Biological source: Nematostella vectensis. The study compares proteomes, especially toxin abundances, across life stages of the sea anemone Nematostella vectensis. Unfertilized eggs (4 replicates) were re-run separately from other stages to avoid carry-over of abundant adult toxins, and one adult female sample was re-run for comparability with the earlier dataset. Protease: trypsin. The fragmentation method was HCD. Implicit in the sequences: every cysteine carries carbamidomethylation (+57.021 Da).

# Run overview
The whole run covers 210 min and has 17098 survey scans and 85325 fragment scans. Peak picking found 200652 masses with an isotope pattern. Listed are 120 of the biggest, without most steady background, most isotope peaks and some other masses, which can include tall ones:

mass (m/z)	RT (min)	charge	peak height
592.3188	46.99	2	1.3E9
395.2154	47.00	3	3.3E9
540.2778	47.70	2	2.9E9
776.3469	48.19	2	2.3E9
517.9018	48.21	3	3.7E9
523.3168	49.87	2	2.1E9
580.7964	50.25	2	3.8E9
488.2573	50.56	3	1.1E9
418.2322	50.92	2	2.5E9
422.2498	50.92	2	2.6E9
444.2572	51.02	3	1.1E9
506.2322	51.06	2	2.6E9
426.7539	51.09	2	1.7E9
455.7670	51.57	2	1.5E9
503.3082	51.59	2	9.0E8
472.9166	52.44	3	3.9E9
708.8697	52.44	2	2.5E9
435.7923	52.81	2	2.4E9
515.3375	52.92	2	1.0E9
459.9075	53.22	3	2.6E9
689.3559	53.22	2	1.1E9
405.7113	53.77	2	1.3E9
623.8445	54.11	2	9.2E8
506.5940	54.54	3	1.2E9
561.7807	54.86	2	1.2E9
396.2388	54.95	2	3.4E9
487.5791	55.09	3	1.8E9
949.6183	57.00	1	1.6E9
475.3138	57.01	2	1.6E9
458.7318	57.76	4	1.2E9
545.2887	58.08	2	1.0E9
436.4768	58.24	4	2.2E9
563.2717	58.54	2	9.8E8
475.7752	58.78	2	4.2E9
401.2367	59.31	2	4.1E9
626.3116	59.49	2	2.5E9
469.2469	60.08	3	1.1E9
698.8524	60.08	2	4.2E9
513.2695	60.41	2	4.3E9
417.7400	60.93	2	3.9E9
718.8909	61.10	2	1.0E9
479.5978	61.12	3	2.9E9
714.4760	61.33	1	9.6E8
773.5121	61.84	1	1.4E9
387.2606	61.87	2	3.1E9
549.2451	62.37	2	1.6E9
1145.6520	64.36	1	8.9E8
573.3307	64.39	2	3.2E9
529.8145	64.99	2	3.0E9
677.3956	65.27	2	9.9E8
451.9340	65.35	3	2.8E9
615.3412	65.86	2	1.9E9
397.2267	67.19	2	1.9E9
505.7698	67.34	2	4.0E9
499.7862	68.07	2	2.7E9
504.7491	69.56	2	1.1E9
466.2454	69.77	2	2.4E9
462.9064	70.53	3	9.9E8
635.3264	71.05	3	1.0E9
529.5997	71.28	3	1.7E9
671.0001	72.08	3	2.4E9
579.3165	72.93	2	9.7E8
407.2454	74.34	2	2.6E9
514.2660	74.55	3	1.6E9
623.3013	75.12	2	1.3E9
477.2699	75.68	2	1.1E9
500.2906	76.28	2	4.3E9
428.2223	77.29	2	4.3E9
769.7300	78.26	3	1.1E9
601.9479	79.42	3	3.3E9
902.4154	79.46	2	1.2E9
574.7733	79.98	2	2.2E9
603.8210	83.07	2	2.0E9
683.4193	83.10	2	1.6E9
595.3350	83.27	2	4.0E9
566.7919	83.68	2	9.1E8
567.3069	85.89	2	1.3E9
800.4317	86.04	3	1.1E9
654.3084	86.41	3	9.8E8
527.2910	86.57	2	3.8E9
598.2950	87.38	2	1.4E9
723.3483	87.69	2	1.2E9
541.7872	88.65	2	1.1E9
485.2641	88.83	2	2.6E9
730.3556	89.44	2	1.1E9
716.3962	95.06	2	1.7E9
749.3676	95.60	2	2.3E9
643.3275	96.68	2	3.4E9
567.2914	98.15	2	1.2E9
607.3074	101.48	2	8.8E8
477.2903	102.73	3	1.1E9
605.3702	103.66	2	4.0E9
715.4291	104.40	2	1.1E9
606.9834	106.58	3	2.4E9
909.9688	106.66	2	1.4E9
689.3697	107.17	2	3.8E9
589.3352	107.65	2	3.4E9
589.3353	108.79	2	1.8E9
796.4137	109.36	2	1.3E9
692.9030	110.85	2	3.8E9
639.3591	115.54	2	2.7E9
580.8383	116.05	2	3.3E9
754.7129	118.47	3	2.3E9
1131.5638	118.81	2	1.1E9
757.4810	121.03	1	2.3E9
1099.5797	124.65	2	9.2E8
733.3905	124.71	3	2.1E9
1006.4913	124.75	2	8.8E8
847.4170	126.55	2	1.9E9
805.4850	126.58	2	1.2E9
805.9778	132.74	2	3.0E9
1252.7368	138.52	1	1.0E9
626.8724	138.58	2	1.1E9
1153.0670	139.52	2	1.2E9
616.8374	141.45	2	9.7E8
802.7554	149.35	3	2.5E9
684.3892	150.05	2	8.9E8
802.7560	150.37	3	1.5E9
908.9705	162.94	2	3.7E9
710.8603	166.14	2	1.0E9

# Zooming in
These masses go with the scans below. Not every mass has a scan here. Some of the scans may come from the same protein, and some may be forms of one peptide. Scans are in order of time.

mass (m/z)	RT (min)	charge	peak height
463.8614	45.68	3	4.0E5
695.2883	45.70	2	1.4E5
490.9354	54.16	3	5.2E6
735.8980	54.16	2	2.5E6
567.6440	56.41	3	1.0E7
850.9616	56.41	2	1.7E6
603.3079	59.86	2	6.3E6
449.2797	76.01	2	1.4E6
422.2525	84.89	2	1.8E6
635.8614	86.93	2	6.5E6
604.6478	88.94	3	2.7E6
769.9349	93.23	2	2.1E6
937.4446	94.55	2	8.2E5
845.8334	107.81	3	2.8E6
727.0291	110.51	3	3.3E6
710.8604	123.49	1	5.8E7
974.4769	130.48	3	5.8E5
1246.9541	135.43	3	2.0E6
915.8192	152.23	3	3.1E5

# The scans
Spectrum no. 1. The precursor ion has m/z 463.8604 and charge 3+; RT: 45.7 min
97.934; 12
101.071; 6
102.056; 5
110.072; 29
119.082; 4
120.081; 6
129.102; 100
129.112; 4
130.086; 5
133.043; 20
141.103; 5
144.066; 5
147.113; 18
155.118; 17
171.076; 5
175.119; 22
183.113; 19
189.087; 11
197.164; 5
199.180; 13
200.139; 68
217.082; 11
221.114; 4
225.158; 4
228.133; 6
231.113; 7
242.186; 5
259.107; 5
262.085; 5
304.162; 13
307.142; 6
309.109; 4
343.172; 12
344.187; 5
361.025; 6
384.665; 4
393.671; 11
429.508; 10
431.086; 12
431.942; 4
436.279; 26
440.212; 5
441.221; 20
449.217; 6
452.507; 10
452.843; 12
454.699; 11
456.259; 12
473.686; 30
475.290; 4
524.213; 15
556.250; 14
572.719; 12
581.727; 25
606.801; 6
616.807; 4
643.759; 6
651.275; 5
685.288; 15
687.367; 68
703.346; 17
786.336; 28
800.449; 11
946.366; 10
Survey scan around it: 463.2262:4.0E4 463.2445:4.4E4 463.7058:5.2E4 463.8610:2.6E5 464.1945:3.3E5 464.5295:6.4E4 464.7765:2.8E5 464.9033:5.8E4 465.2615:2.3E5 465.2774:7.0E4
Interpretation: NLDTCTEDHER
Probability: 99%
Could also be: none close
Identified fragments:
m/z 102.056: immonium E
m/z 110.072: immonium H
m/z 129.112: immonium R
m/z 133.043: immonium C(cam)
m/z 175.119: y1
m/z 200.139: a2
m/z 221.114: y3^2
m/z 228.133: b2
m/z 304.162: y2
m/z 384.665: y6-18^2
m/z 393.671: y6^2
m/z 441.221: y3
m/z 473.686: y7^2
m/z 524.213: y8^2
m/z 556.250: y4
m/z 572.719: y9-18^2
m/z 581.727: y9^2
m/z 685.288: y5
m/z 786.336: y6
m/z 946.366: y7

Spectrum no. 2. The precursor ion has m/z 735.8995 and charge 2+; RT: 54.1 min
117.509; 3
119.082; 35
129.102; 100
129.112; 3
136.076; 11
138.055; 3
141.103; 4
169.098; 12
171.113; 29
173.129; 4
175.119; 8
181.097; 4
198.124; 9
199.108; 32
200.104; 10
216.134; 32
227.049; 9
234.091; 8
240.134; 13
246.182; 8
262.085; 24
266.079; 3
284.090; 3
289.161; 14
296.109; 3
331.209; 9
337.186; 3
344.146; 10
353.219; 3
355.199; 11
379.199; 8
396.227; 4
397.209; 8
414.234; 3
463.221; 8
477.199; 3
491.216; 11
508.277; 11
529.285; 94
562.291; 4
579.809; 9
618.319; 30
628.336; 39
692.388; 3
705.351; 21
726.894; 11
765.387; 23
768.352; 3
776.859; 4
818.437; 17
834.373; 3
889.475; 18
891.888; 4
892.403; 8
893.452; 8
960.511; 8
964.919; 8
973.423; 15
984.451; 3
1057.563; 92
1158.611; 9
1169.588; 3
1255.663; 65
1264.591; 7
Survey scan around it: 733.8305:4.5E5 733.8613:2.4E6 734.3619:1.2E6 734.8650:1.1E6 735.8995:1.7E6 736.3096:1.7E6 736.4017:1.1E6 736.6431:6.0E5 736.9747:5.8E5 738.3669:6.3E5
Interpretation: SKPTPAALSSLENR
Probability: 99%
Could also be: none close
Identified fragments:
m/z 129.112: immonium R
m/z 141.103: internal PA-28
m/z 169.098: internal PA
m/z 175.119: y1
m/z 198.124: b2-18
m/z 199.108: b2-17
m/z 216.134: b2
m/z 240.134: internal PAA
m/z 289.161: y2
m/z 353.219: internal PAAL
m/z 396.227: b4-18
m/z 397.209: b4-17
m/z 414.234: b4
m/z 529.285: y10^2
m/z 579.809: y11^2
m/z 618.319: y5
m/z 628.336: y12^2
m/z 692.388: y13^2
m/z 705.351: y6
m/z 726.894: prec-18^2
m/z 818.437: y7
m/z 889.475: y8
m/z 960.511: y9
m/z 1057.563: y10
m/z 1158.611: y11
m/z 1255.663: y12

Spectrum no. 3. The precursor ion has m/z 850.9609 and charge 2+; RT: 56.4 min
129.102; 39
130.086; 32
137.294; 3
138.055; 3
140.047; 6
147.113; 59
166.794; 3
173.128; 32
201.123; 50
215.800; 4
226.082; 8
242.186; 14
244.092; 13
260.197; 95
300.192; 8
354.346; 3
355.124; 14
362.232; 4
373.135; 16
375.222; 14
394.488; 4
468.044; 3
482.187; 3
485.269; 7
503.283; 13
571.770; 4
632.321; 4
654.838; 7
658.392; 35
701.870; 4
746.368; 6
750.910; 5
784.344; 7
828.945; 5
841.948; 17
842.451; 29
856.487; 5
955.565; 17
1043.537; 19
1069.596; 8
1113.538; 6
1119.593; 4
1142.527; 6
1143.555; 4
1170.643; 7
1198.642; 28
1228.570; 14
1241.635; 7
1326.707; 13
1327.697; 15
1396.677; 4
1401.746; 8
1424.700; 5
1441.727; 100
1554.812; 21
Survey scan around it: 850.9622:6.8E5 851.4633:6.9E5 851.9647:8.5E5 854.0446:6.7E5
Interpretation: SLVTTRPTVNEQDLK
Probability: 99%
Could also be: none close
Identified fragments:
m/z 129.102: y1-18
m/z 130.086: y1-17
m/z 147.113: y1
m/z 173.128: a2
m/z 201.123: b2
m/z 226.082: internal NE-18
m/z 242.186: y2-18
m/z 244.092: internal NE
m/z 260.197: y2
m/z 300.192: b3
m/z 355.124: internal EQD-18
m/z 373.135: internal EQD
m/z 375.222: y3
m/z 485.269: y4-18
m/z 503.283: y4
m/z 632.321: y5
m/z 658.392: b6
m/z 746.368: y6
m/z 750.910: y13^2
m/z 842.451: prec-17^2
m/z 856.487: b8
m/z 955.565: b9
m/z 1043.537: y9
m/z 1069.596: b10
m/z 1170.643: a11
m/z 1198.642: b11
m/z 1326.707: b12
m/z 1424.700: b13-17
m/z 1441.727: b13
m/z 1554.812: b14

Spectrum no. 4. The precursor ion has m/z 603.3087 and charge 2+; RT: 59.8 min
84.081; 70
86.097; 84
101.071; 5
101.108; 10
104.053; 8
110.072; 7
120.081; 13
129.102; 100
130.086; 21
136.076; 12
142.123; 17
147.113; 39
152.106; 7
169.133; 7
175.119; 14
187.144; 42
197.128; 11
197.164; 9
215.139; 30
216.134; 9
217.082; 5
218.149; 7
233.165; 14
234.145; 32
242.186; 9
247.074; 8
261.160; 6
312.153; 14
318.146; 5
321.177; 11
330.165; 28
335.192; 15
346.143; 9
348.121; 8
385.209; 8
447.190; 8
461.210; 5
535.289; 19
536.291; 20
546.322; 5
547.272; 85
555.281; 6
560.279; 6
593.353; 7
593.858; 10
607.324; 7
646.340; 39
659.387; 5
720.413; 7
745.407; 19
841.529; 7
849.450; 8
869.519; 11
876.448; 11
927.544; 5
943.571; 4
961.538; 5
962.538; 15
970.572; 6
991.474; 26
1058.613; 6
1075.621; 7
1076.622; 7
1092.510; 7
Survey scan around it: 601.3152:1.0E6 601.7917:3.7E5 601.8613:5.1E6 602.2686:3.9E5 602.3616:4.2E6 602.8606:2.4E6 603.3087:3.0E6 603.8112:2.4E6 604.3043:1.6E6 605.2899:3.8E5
Interpretation: LTDMVVPESSK
Probability: 99%
Could also be: none close
Identified fragments:
m/z 84.081: immonium K-17
m/z 86.097: immonium L/I
m/z 101.108: immonium K
m/z 104.053: immonium M
m/z 129.102: y1-18
m/z 130.086: y1-17
m/z 147.113: y1
m/z 187.144: a2
m/z 197.128: b2-18
m/z 215.139: b2
m/z 216.134: y2-18
m/z 217.082: internal TD
m/z 234.145: y2
m/z 247.074: internal DM
m/z 312.153: b3-18
m/z 321.177: y3
m/z 330.165: b3
m/z 346.143: internal DMV
m/z 348.121: internal TDM
m/z 447.190: internal TDMV
m/z 461.210: b4
m/z 547.272: y5
m/z 560.279: b5
m/z 646.340: y6
m/z 745.407: y7
m/z 876.448: y8
m/z 991.474: y9

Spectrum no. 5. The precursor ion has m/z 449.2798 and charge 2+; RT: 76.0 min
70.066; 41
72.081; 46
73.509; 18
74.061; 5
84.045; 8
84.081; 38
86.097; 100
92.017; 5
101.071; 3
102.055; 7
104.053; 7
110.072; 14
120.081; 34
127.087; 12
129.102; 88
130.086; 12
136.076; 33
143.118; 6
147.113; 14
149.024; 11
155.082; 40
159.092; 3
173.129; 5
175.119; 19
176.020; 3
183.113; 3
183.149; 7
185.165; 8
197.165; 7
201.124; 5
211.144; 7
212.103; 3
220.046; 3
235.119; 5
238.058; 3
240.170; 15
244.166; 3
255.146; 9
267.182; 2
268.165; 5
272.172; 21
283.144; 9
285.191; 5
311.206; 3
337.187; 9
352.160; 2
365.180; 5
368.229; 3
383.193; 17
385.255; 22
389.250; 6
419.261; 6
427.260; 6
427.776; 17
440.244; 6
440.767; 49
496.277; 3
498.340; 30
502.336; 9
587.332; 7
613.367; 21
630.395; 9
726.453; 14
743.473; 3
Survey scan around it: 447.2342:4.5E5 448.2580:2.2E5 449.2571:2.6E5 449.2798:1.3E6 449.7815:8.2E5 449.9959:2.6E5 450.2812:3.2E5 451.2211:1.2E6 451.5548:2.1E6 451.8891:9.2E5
Interpretation: GPLQILTR
Probability: 95%
Could also be: none close
Identified fragments:
m/z 70.066: immonium P
m/z 74.061: immonium T
m/z 84.045: immonium Q-17
m/z 86.097: immonium L/I
m/z 101.071: immonium Q
m/z 127.087: a2
m/z 155.082: b2
m/z 175.119: y1
m/z 240.170: a3
m/z 268.165: b3
m/z 389.250: y3
m/z 440.767: prec-17^2
m/z 502.336: y4
m/z 613.367: y5-17
m/z 630.395: y5
m/z 726.453: y6-17
m/z 743.473: y6

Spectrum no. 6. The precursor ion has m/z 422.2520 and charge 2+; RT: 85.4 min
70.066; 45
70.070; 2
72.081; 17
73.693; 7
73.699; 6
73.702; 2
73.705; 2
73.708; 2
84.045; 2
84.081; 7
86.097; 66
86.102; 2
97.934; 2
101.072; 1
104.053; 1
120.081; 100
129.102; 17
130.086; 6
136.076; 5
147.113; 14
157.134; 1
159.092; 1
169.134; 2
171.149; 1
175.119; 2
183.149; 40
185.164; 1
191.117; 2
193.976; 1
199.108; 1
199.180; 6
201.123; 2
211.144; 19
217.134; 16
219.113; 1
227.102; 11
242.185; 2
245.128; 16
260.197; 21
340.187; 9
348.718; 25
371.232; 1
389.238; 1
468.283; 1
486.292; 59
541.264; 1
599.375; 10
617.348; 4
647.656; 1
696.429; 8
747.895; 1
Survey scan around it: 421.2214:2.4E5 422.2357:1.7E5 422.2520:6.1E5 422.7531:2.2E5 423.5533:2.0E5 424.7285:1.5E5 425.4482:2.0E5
Interpretation: FPIPELK
Probability: 99%
Could also be: none close
Identified fragments:
m/z 70.066: immonium P
m/z 84.045: immonium E-18
m/z 84.081: immonium K-17
m/z 86.097: immonium L/I
m/z 120.081: immonium F
m/z 129.102: y1-18
m/z 130.086: y1-17
m/z 147.113: y1
m/z 183.149: internal PI-28
m/z 199.108: internal PE-28
m/z 211.144: internal PI
m/z 217.134: a2
m/z 227.102: internal PE
m/z 242.185: y2-18
m/z 245.128: b2
m/z 260.197: y2
m/z 340.187: internal IPE
m/z 348.718: y6^2
m/z 371.232: y3-18
m/z 389.238: y3
m/z 468.283: y4-18
m/z 486.292: y4
m/z 599.375: y5
m/z 696.429: y6

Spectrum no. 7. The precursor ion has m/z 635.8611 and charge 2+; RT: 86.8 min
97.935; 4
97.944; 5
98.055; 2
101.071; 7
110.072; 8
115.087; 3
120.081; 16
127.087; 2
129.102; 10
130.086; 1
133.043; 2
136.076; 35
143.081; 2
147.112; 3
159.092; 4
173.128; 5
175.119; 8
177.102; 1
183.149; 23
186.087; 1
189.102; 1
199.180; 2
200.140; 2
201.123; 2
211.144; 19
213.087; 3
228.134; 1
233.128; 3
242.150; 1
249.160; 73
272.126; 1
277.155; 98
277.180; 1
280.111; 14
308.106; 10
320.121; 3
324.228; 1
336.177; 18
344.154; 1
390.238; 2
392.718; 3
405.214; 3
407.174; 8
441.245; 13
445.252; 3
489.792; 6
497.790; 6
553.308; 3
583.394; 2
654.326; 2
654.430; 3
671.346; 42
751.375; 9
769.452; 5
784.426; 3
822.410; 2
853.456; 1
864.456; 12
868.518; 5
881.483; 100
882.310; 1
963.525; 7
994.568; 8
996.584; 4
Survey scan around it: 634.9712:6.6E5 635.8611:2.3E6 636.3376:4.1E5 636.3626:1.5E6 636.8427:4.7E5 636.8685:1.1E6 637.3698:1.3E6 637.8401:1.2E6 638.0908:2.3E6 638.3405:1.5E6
Interpretation: IYIPLPEQAAR
Probability: 99%
Could also be: none close
Identified fragments:
m/z 101.071: immonium Q
m/z 115.087: internal AA-28
m/z 136.076: immonium Y
m/z 143.081: internal AA
m/z 175.119: y1
m/z 183.149: internal IP-28
m/z 211.144: internal IP
m/z 249.160: a2
m/z 277.155: b2
m/z 324.228: internal IPL
m/z 336.177: y6^2
m/z 390.238: b3
m/z 392.718: y7^2
m/z 441.245: y8^2
m/z 445.252: y4
m/z 497.790: y9^2
m/z 654.326: y6-17
m/z 671.346: y6
m/z 784.426: y7
m/z 864.456: y8-17
m/z 881.483: y8
m/z 994.568: y9

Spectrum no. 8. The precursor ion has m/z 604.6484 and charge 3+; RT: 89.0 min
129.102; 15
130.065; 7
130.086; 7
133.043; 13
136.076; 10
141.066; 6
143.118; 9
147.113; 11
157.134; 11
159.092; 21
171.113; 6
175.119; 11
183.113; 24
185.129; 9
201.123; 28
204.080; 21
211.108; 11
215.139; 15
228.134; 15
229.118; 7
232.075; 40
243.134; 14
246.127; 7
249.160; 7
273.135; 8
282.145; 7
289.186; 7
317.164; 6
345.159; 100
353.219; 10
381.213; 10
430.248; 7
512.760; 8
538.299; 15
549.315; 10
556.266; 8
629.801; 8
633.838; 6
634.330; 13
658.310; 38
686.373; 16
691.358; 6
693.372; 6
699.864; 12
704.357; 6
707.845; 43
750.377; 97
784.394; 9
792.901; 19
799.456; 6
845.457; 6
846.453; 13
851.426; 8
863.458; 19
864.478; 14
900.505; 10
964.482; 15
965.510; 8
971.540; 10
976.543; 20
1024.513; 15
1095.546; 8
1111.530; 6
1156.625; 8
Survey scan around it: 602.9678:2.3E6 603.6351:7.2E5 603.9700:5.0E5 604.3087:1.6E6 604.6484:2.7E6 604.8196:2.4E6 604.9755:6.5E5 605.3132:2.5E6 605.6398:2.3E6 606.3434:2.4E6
Interpretation: INWNQNAATLHNFIR
Probability: 99%
Could also be: none close
Identified fragments:
m/z 159.092: immonium W
m/z 175.119: y1
m/z 211.108: b2-17
m/z 228.134: b2
m/z 549.315: y4
m/z 633.838: y11-18^2
m/z 634.330: y11-17^2
m/z 686.373: y5
m/z 691.358: y12-17^2
m/z 699.864: y12^2
m/z 784.394: y13-17^2
m/z 792.901: y13^2
m/z 799.456: y6
m/z 900.505: y7
m/z 971.540: y8
m/z 1156.625: y10

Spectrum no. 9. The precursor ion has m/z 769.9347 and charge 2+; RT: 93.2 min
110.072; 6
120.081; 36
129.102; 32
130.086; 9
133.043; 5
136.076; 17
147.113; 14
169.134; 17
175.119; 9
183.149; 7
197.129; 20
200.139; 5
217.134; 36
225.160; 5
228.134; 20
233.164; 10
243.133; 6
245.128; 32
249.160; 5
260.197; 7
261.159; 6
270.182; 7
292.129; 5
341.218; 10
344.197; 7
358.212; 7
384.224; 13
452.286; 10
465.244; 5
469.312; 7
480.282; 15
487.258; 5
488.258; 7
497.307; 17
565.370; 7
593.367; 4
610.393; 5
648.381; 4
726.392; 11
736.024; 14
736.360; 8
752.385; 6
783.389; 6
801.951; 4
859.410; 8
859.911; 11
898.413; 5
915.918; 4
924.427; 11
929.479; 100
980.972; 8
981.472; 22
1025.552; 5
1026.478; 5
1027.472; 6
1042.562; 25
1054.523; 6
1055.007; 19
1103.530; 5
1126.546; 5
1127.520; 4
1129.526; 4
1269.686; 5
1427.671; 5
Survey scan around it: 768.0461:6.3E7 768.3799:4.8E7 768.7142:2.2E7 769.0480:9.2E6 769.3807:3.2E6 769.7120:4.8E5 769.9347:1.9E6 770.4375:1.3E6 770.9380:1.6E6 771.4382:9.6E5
Interpretation: GVINILPGSGSVVGNR
Probability: 90%
Could also be: none close
Identified fragments:
m/z 129.102: a2
m/z 175.119: y1
m/z 270.182: b3
m/z 341.218: internal INI
m/z 384.224: b4
m/z 465.244: y10^2
m/z 469.312: a5
m/z 480.282: b5-17
m/z 497.307: b5
m/z 593.367: b6-17
m/z 610.393: b6
m/z 929.479: y10
m/z 1042.562: y11
m/z 1269.686: y13

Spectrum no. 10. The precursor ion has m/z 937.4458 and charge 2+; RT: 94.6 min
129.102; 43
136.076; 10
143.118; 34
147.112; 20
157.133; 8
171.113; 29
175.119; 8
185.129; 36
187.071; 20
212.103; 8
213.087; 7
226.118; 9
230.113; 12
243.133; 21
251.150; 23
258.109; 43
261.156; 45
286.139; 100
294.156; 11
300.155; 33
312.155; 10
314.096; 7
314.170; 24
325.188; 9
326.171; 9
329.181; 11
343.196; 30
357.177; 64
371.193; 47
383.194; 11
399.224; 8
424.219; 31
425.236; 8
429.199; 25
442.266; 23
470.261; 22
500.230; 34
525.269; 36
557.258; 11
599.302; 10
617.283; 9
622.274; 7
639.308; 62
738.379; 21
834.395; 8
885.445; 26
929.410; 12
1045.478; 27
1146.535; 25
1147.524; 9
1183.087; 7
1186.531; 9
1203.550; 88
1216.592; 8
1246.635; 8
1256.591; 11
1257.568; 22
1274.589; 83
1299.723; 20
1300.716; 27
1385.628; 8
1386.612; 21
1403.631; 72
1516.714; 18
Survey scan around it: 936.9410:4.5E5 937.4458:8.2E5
Interpretation: VADALEAGTCFVNTYNK at M+1
Probability: 99%
Could also be: none close
Identified fragments:
m/z 129.102: y1-18
m/z 136.076: immonium Y
m/z 143.118: a2
m/z 147.112: y1
m/z 157.133: internal AL-28
m/z 171.113: b2
m/z 185.129: internal AL
m/z 187.071: internal AD
m/z 212.103: internal AGT-18
m/z 230.113: internal AGT
m/z 243.133: internal LE
m/z 258.109: internal ADA
m/z 261.156: y2
m/z 286.139: b3
m/z 300.155: internal DAL
m/z 314.170: internal ALE
m/z 329.181: a4
m/z 357.177: b4
m/z 371.193: internal ADAL
m/z 424.219: y3
m/z 429.199: internal DALE
m/z 442.266: a5
m/z 470.261: b5
m/z 525.269: y4
m/z 599.302: b6
m/z 622.274: y5-17
m/z 639.308: y5
m/z 738.379: y6
m/z 885.445: y7
m/z 1045.478: y8
m/z 1146.535: y9
m/z 1186.531: y10-17
m/z 1203.550: y10
m/z 1256.591: y11-18
m/z 1257.568: y11-17
m/z 1274.589: y11
m/z 1385.628: y12-18
m/z 1386.612: y12-17
m/z 1403.631: y12
m/z 1516.714: y13

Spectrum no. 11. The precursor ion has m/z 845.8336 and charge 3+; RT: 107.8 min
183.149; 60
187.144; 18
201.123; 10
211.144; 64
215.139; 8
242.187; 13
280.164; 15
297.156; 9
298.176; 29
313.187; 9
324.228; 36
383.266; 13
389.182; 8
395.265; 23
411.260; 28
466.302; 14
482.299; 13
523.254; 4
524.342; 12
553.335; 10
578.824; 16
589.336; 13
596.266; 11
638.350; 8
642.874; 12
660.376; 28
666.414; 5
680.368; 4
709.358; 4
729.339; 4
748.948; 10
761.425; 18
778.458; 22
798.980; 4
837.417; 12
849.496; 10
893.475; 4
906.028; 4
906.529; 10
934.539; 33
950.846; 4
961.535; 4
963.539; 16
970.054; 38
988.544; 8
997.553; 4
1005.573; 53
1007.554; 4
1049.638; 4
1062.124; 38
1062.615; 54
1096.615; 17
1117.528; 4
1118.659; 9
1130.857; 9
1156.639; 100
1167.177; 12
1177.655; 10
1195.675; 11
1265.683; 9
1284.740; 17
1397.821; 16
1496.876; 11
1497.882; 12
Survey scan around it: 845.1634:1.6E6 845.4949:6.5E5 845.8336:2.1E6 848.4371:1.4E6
Interpretation: ISPLLAAGNTVVLKPAQVTPMTALK at M+2
Probability: 99%
Could also be: none close
Identified fragments:
m/z 183.149: internal PL-28
m/z 201.123: b2
m/z 211.144: internal PL
m/z 242.187: y2-18
m/z 280.164: b3-18
m/z 297.156: internal PAQ
m/z 298.176: b3
m/z 313.187: internal LAAG
m/z 324.228: internal PLL
m/z 383.266: a4
m/z 395.265: internal PLLA
m/z 411.260: b4
m/z 466.302: internal PLLAA
m/z 524.342: b5
m/z 578.824: y11^2
m/z 642.874: y12^2
m/z 660.376: y6
m/z 666.414: b7
m/z 748.948: y14^2
m/z 761.425: y7
m/z 778.458: y23^3
m/z 906.028: y17^2
m/z 906.529: y17^2 M+1
m/z 934.539: y18^2
m/z 961.535: y19-17^2
m/z 970.054: y19^2
m/z 988.544: y9
m/z 1005.573: y20^2
m/z 1062.124: y21^2
m/z 1118.659: y22^2
m/z 1156.639: y11
m/z 1167.177: y23^2
m/z 1284.740: y12
m/z 1397.821: y13
m/z 1496.876: y14
m/z 1497.882: y14 M+1

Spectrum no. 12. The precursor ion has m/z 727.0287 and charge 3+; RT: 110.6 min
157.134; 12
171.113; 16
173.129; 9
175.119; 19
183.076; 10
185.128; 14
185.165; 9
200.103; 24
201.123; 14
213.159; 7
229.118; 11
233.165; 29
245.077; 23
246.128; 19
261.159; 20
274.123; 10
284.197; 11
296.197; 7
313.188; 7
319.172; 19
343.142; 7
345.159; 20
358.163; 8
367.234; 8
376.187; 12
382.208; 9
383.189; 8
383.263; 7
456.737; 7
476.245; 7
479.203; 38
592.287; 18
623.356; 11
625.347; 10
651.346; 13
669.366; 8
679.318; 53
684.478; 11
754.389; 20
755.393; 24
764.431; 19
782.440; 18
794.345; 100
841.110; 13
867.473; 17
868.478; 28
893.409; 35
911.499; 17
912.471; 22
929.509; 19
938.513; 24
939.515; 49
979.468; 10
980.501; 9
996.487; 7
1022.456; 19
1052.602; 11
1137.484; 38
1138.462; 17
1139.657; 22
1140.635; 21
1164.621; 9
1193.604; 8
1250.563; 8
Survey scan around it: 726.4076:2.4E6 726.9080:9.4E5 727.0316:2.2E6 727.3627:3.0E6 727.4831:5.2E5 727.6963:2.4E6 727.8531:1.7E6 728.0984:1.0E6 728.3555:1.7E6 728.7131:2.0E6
Interpretation: ENKPSIIFIDEVDSLCGSR
Probability: 99%
Could also be: none close
Identified fragments:
m/z 173.129: internal SI-28
m/z 175.119: y1
m/z 201.123: internal SI
m/z 229.118: internal ID
m/z 233.165: internal IF-28
m/z 245.077: internal DE
m/z 246.128: internal LC-28
m/z 261.159: internal IF
m/z 274.123: internal LC
m/z 319.172: y3
m/z 358.163: internal IDE
m/z 376.187: internal FID
m/z 479.203: y4
m/z 592.287: y5
m/z 651.346: b6-18
m/z 679.318: y6
m/z 764.431: b7-18
m/z 782.440: b7
m/z 794.345: y7
m/z 893.409: y8
m/z 911.499: b8-18
m/z 929.509: b8
m/z 1022.456: y9
m/z 1137.484: y10
m/z 1250.563: y11
Probably mixed in: LAQSLAIMTYIAR (2+), giving b2 185.128, b3 313.188, y6 754.389, y7 867.473, y8 938.513

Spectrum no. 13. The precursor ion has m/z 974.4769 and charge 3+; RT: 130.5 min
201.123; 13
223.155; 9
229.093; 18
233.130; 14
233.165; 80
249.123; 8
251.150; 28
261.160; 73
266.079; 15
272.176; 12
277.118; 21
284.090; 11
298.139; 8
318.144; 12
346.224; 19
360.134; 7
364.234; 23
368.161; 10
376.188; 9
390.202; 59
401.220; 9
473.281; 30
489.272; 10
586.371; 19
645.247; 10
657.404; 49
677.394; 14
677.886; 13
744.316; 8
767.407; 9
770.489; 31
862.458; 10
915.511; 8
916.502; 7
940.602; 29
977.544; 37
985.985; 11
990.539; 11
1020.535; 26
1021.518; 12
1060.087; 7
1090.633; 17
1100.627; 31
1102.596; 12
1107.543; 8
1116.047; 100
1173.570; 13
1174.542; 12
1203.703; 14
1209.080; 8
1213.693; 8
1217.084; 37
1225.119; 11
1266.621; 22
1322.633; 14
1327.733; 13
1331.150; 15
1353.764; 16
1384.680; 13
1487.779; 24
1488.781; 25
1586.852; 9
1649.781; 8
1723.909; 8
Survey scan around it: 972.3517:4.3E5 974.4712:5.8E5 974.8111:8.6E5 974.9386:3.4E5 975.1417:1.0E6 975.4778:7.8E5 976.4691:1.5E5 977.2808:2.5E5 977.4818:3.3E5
Interpretation: LFEVSDPYSCHVCNLCGLIAIANLR
Probability: 99%
Could also be: none close
Identified fragments:
m/z 233.165: a2
m/z 249.123: internal FE-28
m/z 261.160: b2
m/z 277.118: internal FE
m/z 376.188: internal FEV
m/z 390.202: b3
m/z 473.281: y4
m/z 489.272: b4
m/z 586.371: y5
m/z 645.247: internal PYSCH
m/z 657.404: y6
m/z 744.316: internal PYSCHV
m/z 770.489: y7
m/z 862.458: y15^2
m/z 940.602: y9
m/z 985.985: y17^2
m/z 1100.627: y10
m/z 1107.543: y19-17^2
m/z 1116.047: y19^2
m/z 1173.570: y20^2
m/z 1213.693: y11
m/z 1217.084: y21^2
m/z 1266.621: y22^2
m/z 1322.633: y23-17^2
m/z 1327.733: y12
m/z 1331.150: y23^2
m/z 1487.779: y13
m/z 1488.781: y13 M+1
m/z 1586.852: y14
m/z 1723.909: y15

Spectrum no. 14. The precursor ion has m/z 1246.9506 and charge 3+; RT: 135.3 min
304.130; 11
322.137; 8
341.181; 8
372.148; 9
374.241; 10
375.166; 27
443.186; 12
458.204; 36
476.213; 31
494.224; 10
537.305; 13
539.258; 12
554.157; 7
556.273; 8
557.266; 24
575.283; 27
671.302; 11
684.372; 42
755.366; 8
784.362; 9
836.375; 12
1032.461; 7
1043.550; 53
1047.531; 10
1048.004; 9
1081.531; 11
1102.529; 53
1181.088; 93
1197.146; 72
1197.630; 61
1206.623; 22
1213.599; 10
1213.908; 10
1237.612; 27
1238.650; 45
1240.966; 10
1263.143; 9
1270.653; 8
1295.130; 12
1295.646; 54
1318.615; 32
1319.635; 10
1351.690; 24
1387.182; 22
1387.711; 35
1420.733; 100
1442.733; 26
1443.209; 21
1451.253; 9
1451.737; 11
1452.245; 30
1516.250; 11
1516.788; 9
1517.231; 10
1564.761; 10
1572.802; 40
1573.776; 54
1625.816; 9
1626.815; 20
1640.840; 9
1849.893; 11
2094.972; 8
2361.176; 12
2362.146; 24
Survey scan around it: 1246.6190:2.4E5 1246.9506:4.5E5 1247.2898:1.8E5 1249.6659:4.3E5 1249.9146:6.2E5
Interpretation: SFSATVNEQAIDIPGLMISHQQYYPYVFYNIK at M+2
Probability: 99%
Could also be: none close
Identified fragments:
m/z 304.130: b3-18
m/z 322.137: b3
m/z 374.241: y3
m/z 375.166: b4-18
m/z 443.186: internal NEQA
m/z 476.213: b5-18
m/z 494.224: b5
m/z 537.305: y4
m/z 575.283: b6-18
m/z 684.372: y5
m/z 784.362: internal PYVFYN
m/z 836.375: b8
m/z 1043.550: y8
m/z 1047.531: y16^2
m/z 1048.004: b20-17^2
m/z 1181.088: y19^2
m/z 1206.623: y9
m/z 1237.612: y20^2
m/z 1295.130: y21^2
m/z 1351.690: y22^2
m/z 1387.182: y23^2
m/z 1442.733: y24-17^2
m/z 1451.253: y24^2
m/z 1572.802: y26^2
m/z 1625.816: y12
m/z 1626.815: b16-17
m/z 1849.893: y14
m/z 2361.176: y19

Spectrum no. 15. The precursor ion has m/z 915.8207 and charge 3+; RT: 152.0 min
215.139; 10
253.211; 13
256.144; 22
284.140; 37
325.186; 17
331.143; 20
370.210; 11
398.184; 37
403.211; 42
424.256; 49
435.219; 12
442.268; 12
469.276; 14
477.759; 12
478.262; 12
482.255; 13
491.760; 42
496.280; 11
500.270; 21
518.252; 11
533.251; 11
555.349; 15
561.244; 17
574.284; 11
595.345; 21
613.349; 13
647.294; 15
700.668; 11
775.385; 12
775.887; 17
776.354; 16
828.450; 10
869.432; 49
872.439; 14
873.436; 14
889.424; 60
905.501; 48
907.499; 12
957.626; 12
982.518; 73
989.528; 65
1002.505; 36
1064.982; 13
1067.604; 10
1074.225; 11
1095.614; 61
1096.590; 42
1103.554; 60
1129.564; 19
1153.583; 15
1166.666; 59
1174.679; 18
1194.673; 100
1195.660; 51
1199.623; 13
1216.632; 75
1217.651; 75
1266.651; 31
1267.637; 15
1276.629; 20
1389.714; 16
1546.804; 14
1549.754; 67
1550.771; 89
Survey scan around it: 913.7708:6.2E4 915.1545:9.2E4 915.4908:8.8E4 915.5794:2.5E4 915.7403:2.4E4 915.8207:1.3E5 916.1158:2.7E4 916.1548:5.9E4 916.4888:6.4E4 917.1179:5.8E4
Interpretation: REPIGVCGLIVPWNYPLMMLAWK at M+2
Probability: 75%
Could also be: none close
Identified fragments:
m/z 331.143: internal CGL
m/z 398.184: internal PWN
m/z 435.219: b8^2
m/z 491.760: b9^2
m/z 496.280: b4
m/z 561.244: internal PWNY
m/z 775.385: y12^2
m/z 775.887: y12^2 M+1
m/z 869.432: b8
m/z 982.518: b9
m/z 989.528: y8
m/z 1067.604: a10
m/z 1095.614: b10
m/z 1166.666: a11
m/z 1194.673: b11
m/z 1266.651: y10
m/z 1549.754: y12
m/z 1550.771: y12 M+1

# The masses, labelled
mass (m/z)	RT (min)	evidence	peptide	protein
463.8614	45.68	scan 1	NLDTCTEDHER	rRNA-processing protein EFG1 (A7T1E9)
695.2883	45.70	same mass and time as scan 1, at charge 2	NLDTCTEDHER	rRNA-processing protein EFG1 (A7T1E9)
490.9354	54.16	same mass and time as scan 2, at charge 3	SKPTPAALSSLENR	rRNA-processing protein EFG1 (A7T1E9)
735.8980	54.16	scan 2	SKPTPAALSSLENR	rRNA-processing protein EFG1 (A7T1E9)
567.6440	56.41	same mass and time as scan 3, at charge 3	SLVTTRPTVNEQDLK	vesicle-fusing ATPase (A7SK75)
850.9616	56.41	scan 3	SLVTTRPTVNEQDLK	vesicle-fusing ATPase (A7SK75)
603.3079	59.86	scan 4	LTDMVVPESSK	V-type proton ATPase subunit C (A7RL79)
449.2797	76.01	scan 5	GPLQILTR	DNA-directed RNA polymerase subunit beta (A7SHD8)
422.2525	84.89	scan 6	FPIPELK	V-type proton ATPase subunit C (A7RL79)
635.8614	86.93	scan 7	IYIPLPEQAAR	vesicle-fusing ATPase (A7SK75)
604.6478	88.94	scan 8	INWNQNAATLHNFIR	10-formyltetrahydrofolate dehydrogenase (A7RQR3)
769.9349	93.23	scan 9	GVINILPGSGSVVGNR	10-formyltetrahydrofolate dehydrogenase (A7RQR3)
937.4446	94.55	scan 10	VADALEAGTCFVNTYNK at M+1	10-formyltetrahydrofolate dehydrogenase (A7RQR3)
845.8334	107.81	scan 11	ISPLLAAGNTVVLKPAQVTPMTALK at M+2	10-formyltetrahydrofolate dehydrogenase (A7RQR3)
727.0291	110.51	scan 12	ENKPSIIFIDEVDSLCGSR	vesicle-fusing ATPase (A7SK75)
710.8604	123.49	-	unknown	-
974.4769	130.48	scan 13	LFEVSDPYSCHVCNLCGLIAIANLR	DNA-directed RNA polymerase subunit beta (A7SHD8)
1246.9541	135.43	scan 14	SFSATVNEQAIDIPGLMISHQQYYPYVFYNIK at M+2	V-type proton ATPase subunit C (A7RL79)
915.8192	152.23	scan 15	REPIGVCGLIVPWNYPLMMLAWK at M+2 (uncertain)	10-formyltetrahydrofolate dehydrogenase (A7RQR3), if the peptide is right

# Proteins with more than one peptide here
- Scans 1 and 2: 2 peptides of rRNA-processing protein EFG1 (NEMVEDRAFT_v1g248502, A7T1E9). These scans cover residues 100-110 and 319-332 of its 366 residues.
- Scans 3, 7 and 12: 3 peptides of vesicle-fusing ATPase (NEMVEDRAFT_v1g245819, A7SK75). These scans cover residues 223-241, 294-304 and 415-429 of its 442 residues.
- Scans 4, 6 and 14: 3 peptides of V-type proton ATPase subunit C (NEMVEDRAFT_v1g160000, A7RL79). These scans cover residues 35-41, 201-211 and 344-375 of its 381 residues.
- Scans 5 and 13: 2 peptides of DNA-directed RNA polymerase subunit beta (NEMVEDRAFT_v1g189883, A7SHD8). These scans cover residues 1069-1076 and 1111-1135 of its 1182 residues.
- Scans 8, 9, 10 and 11: 4 peptides of 10-formyltetrahydrofolate dehydrogenase (NEMVEDRAFT_v1g200699, A7RQR3). These scans cover residues 215-229, 556-580, 593-608 and 821-837 of its 874 residues. Scan 15 may belong here too.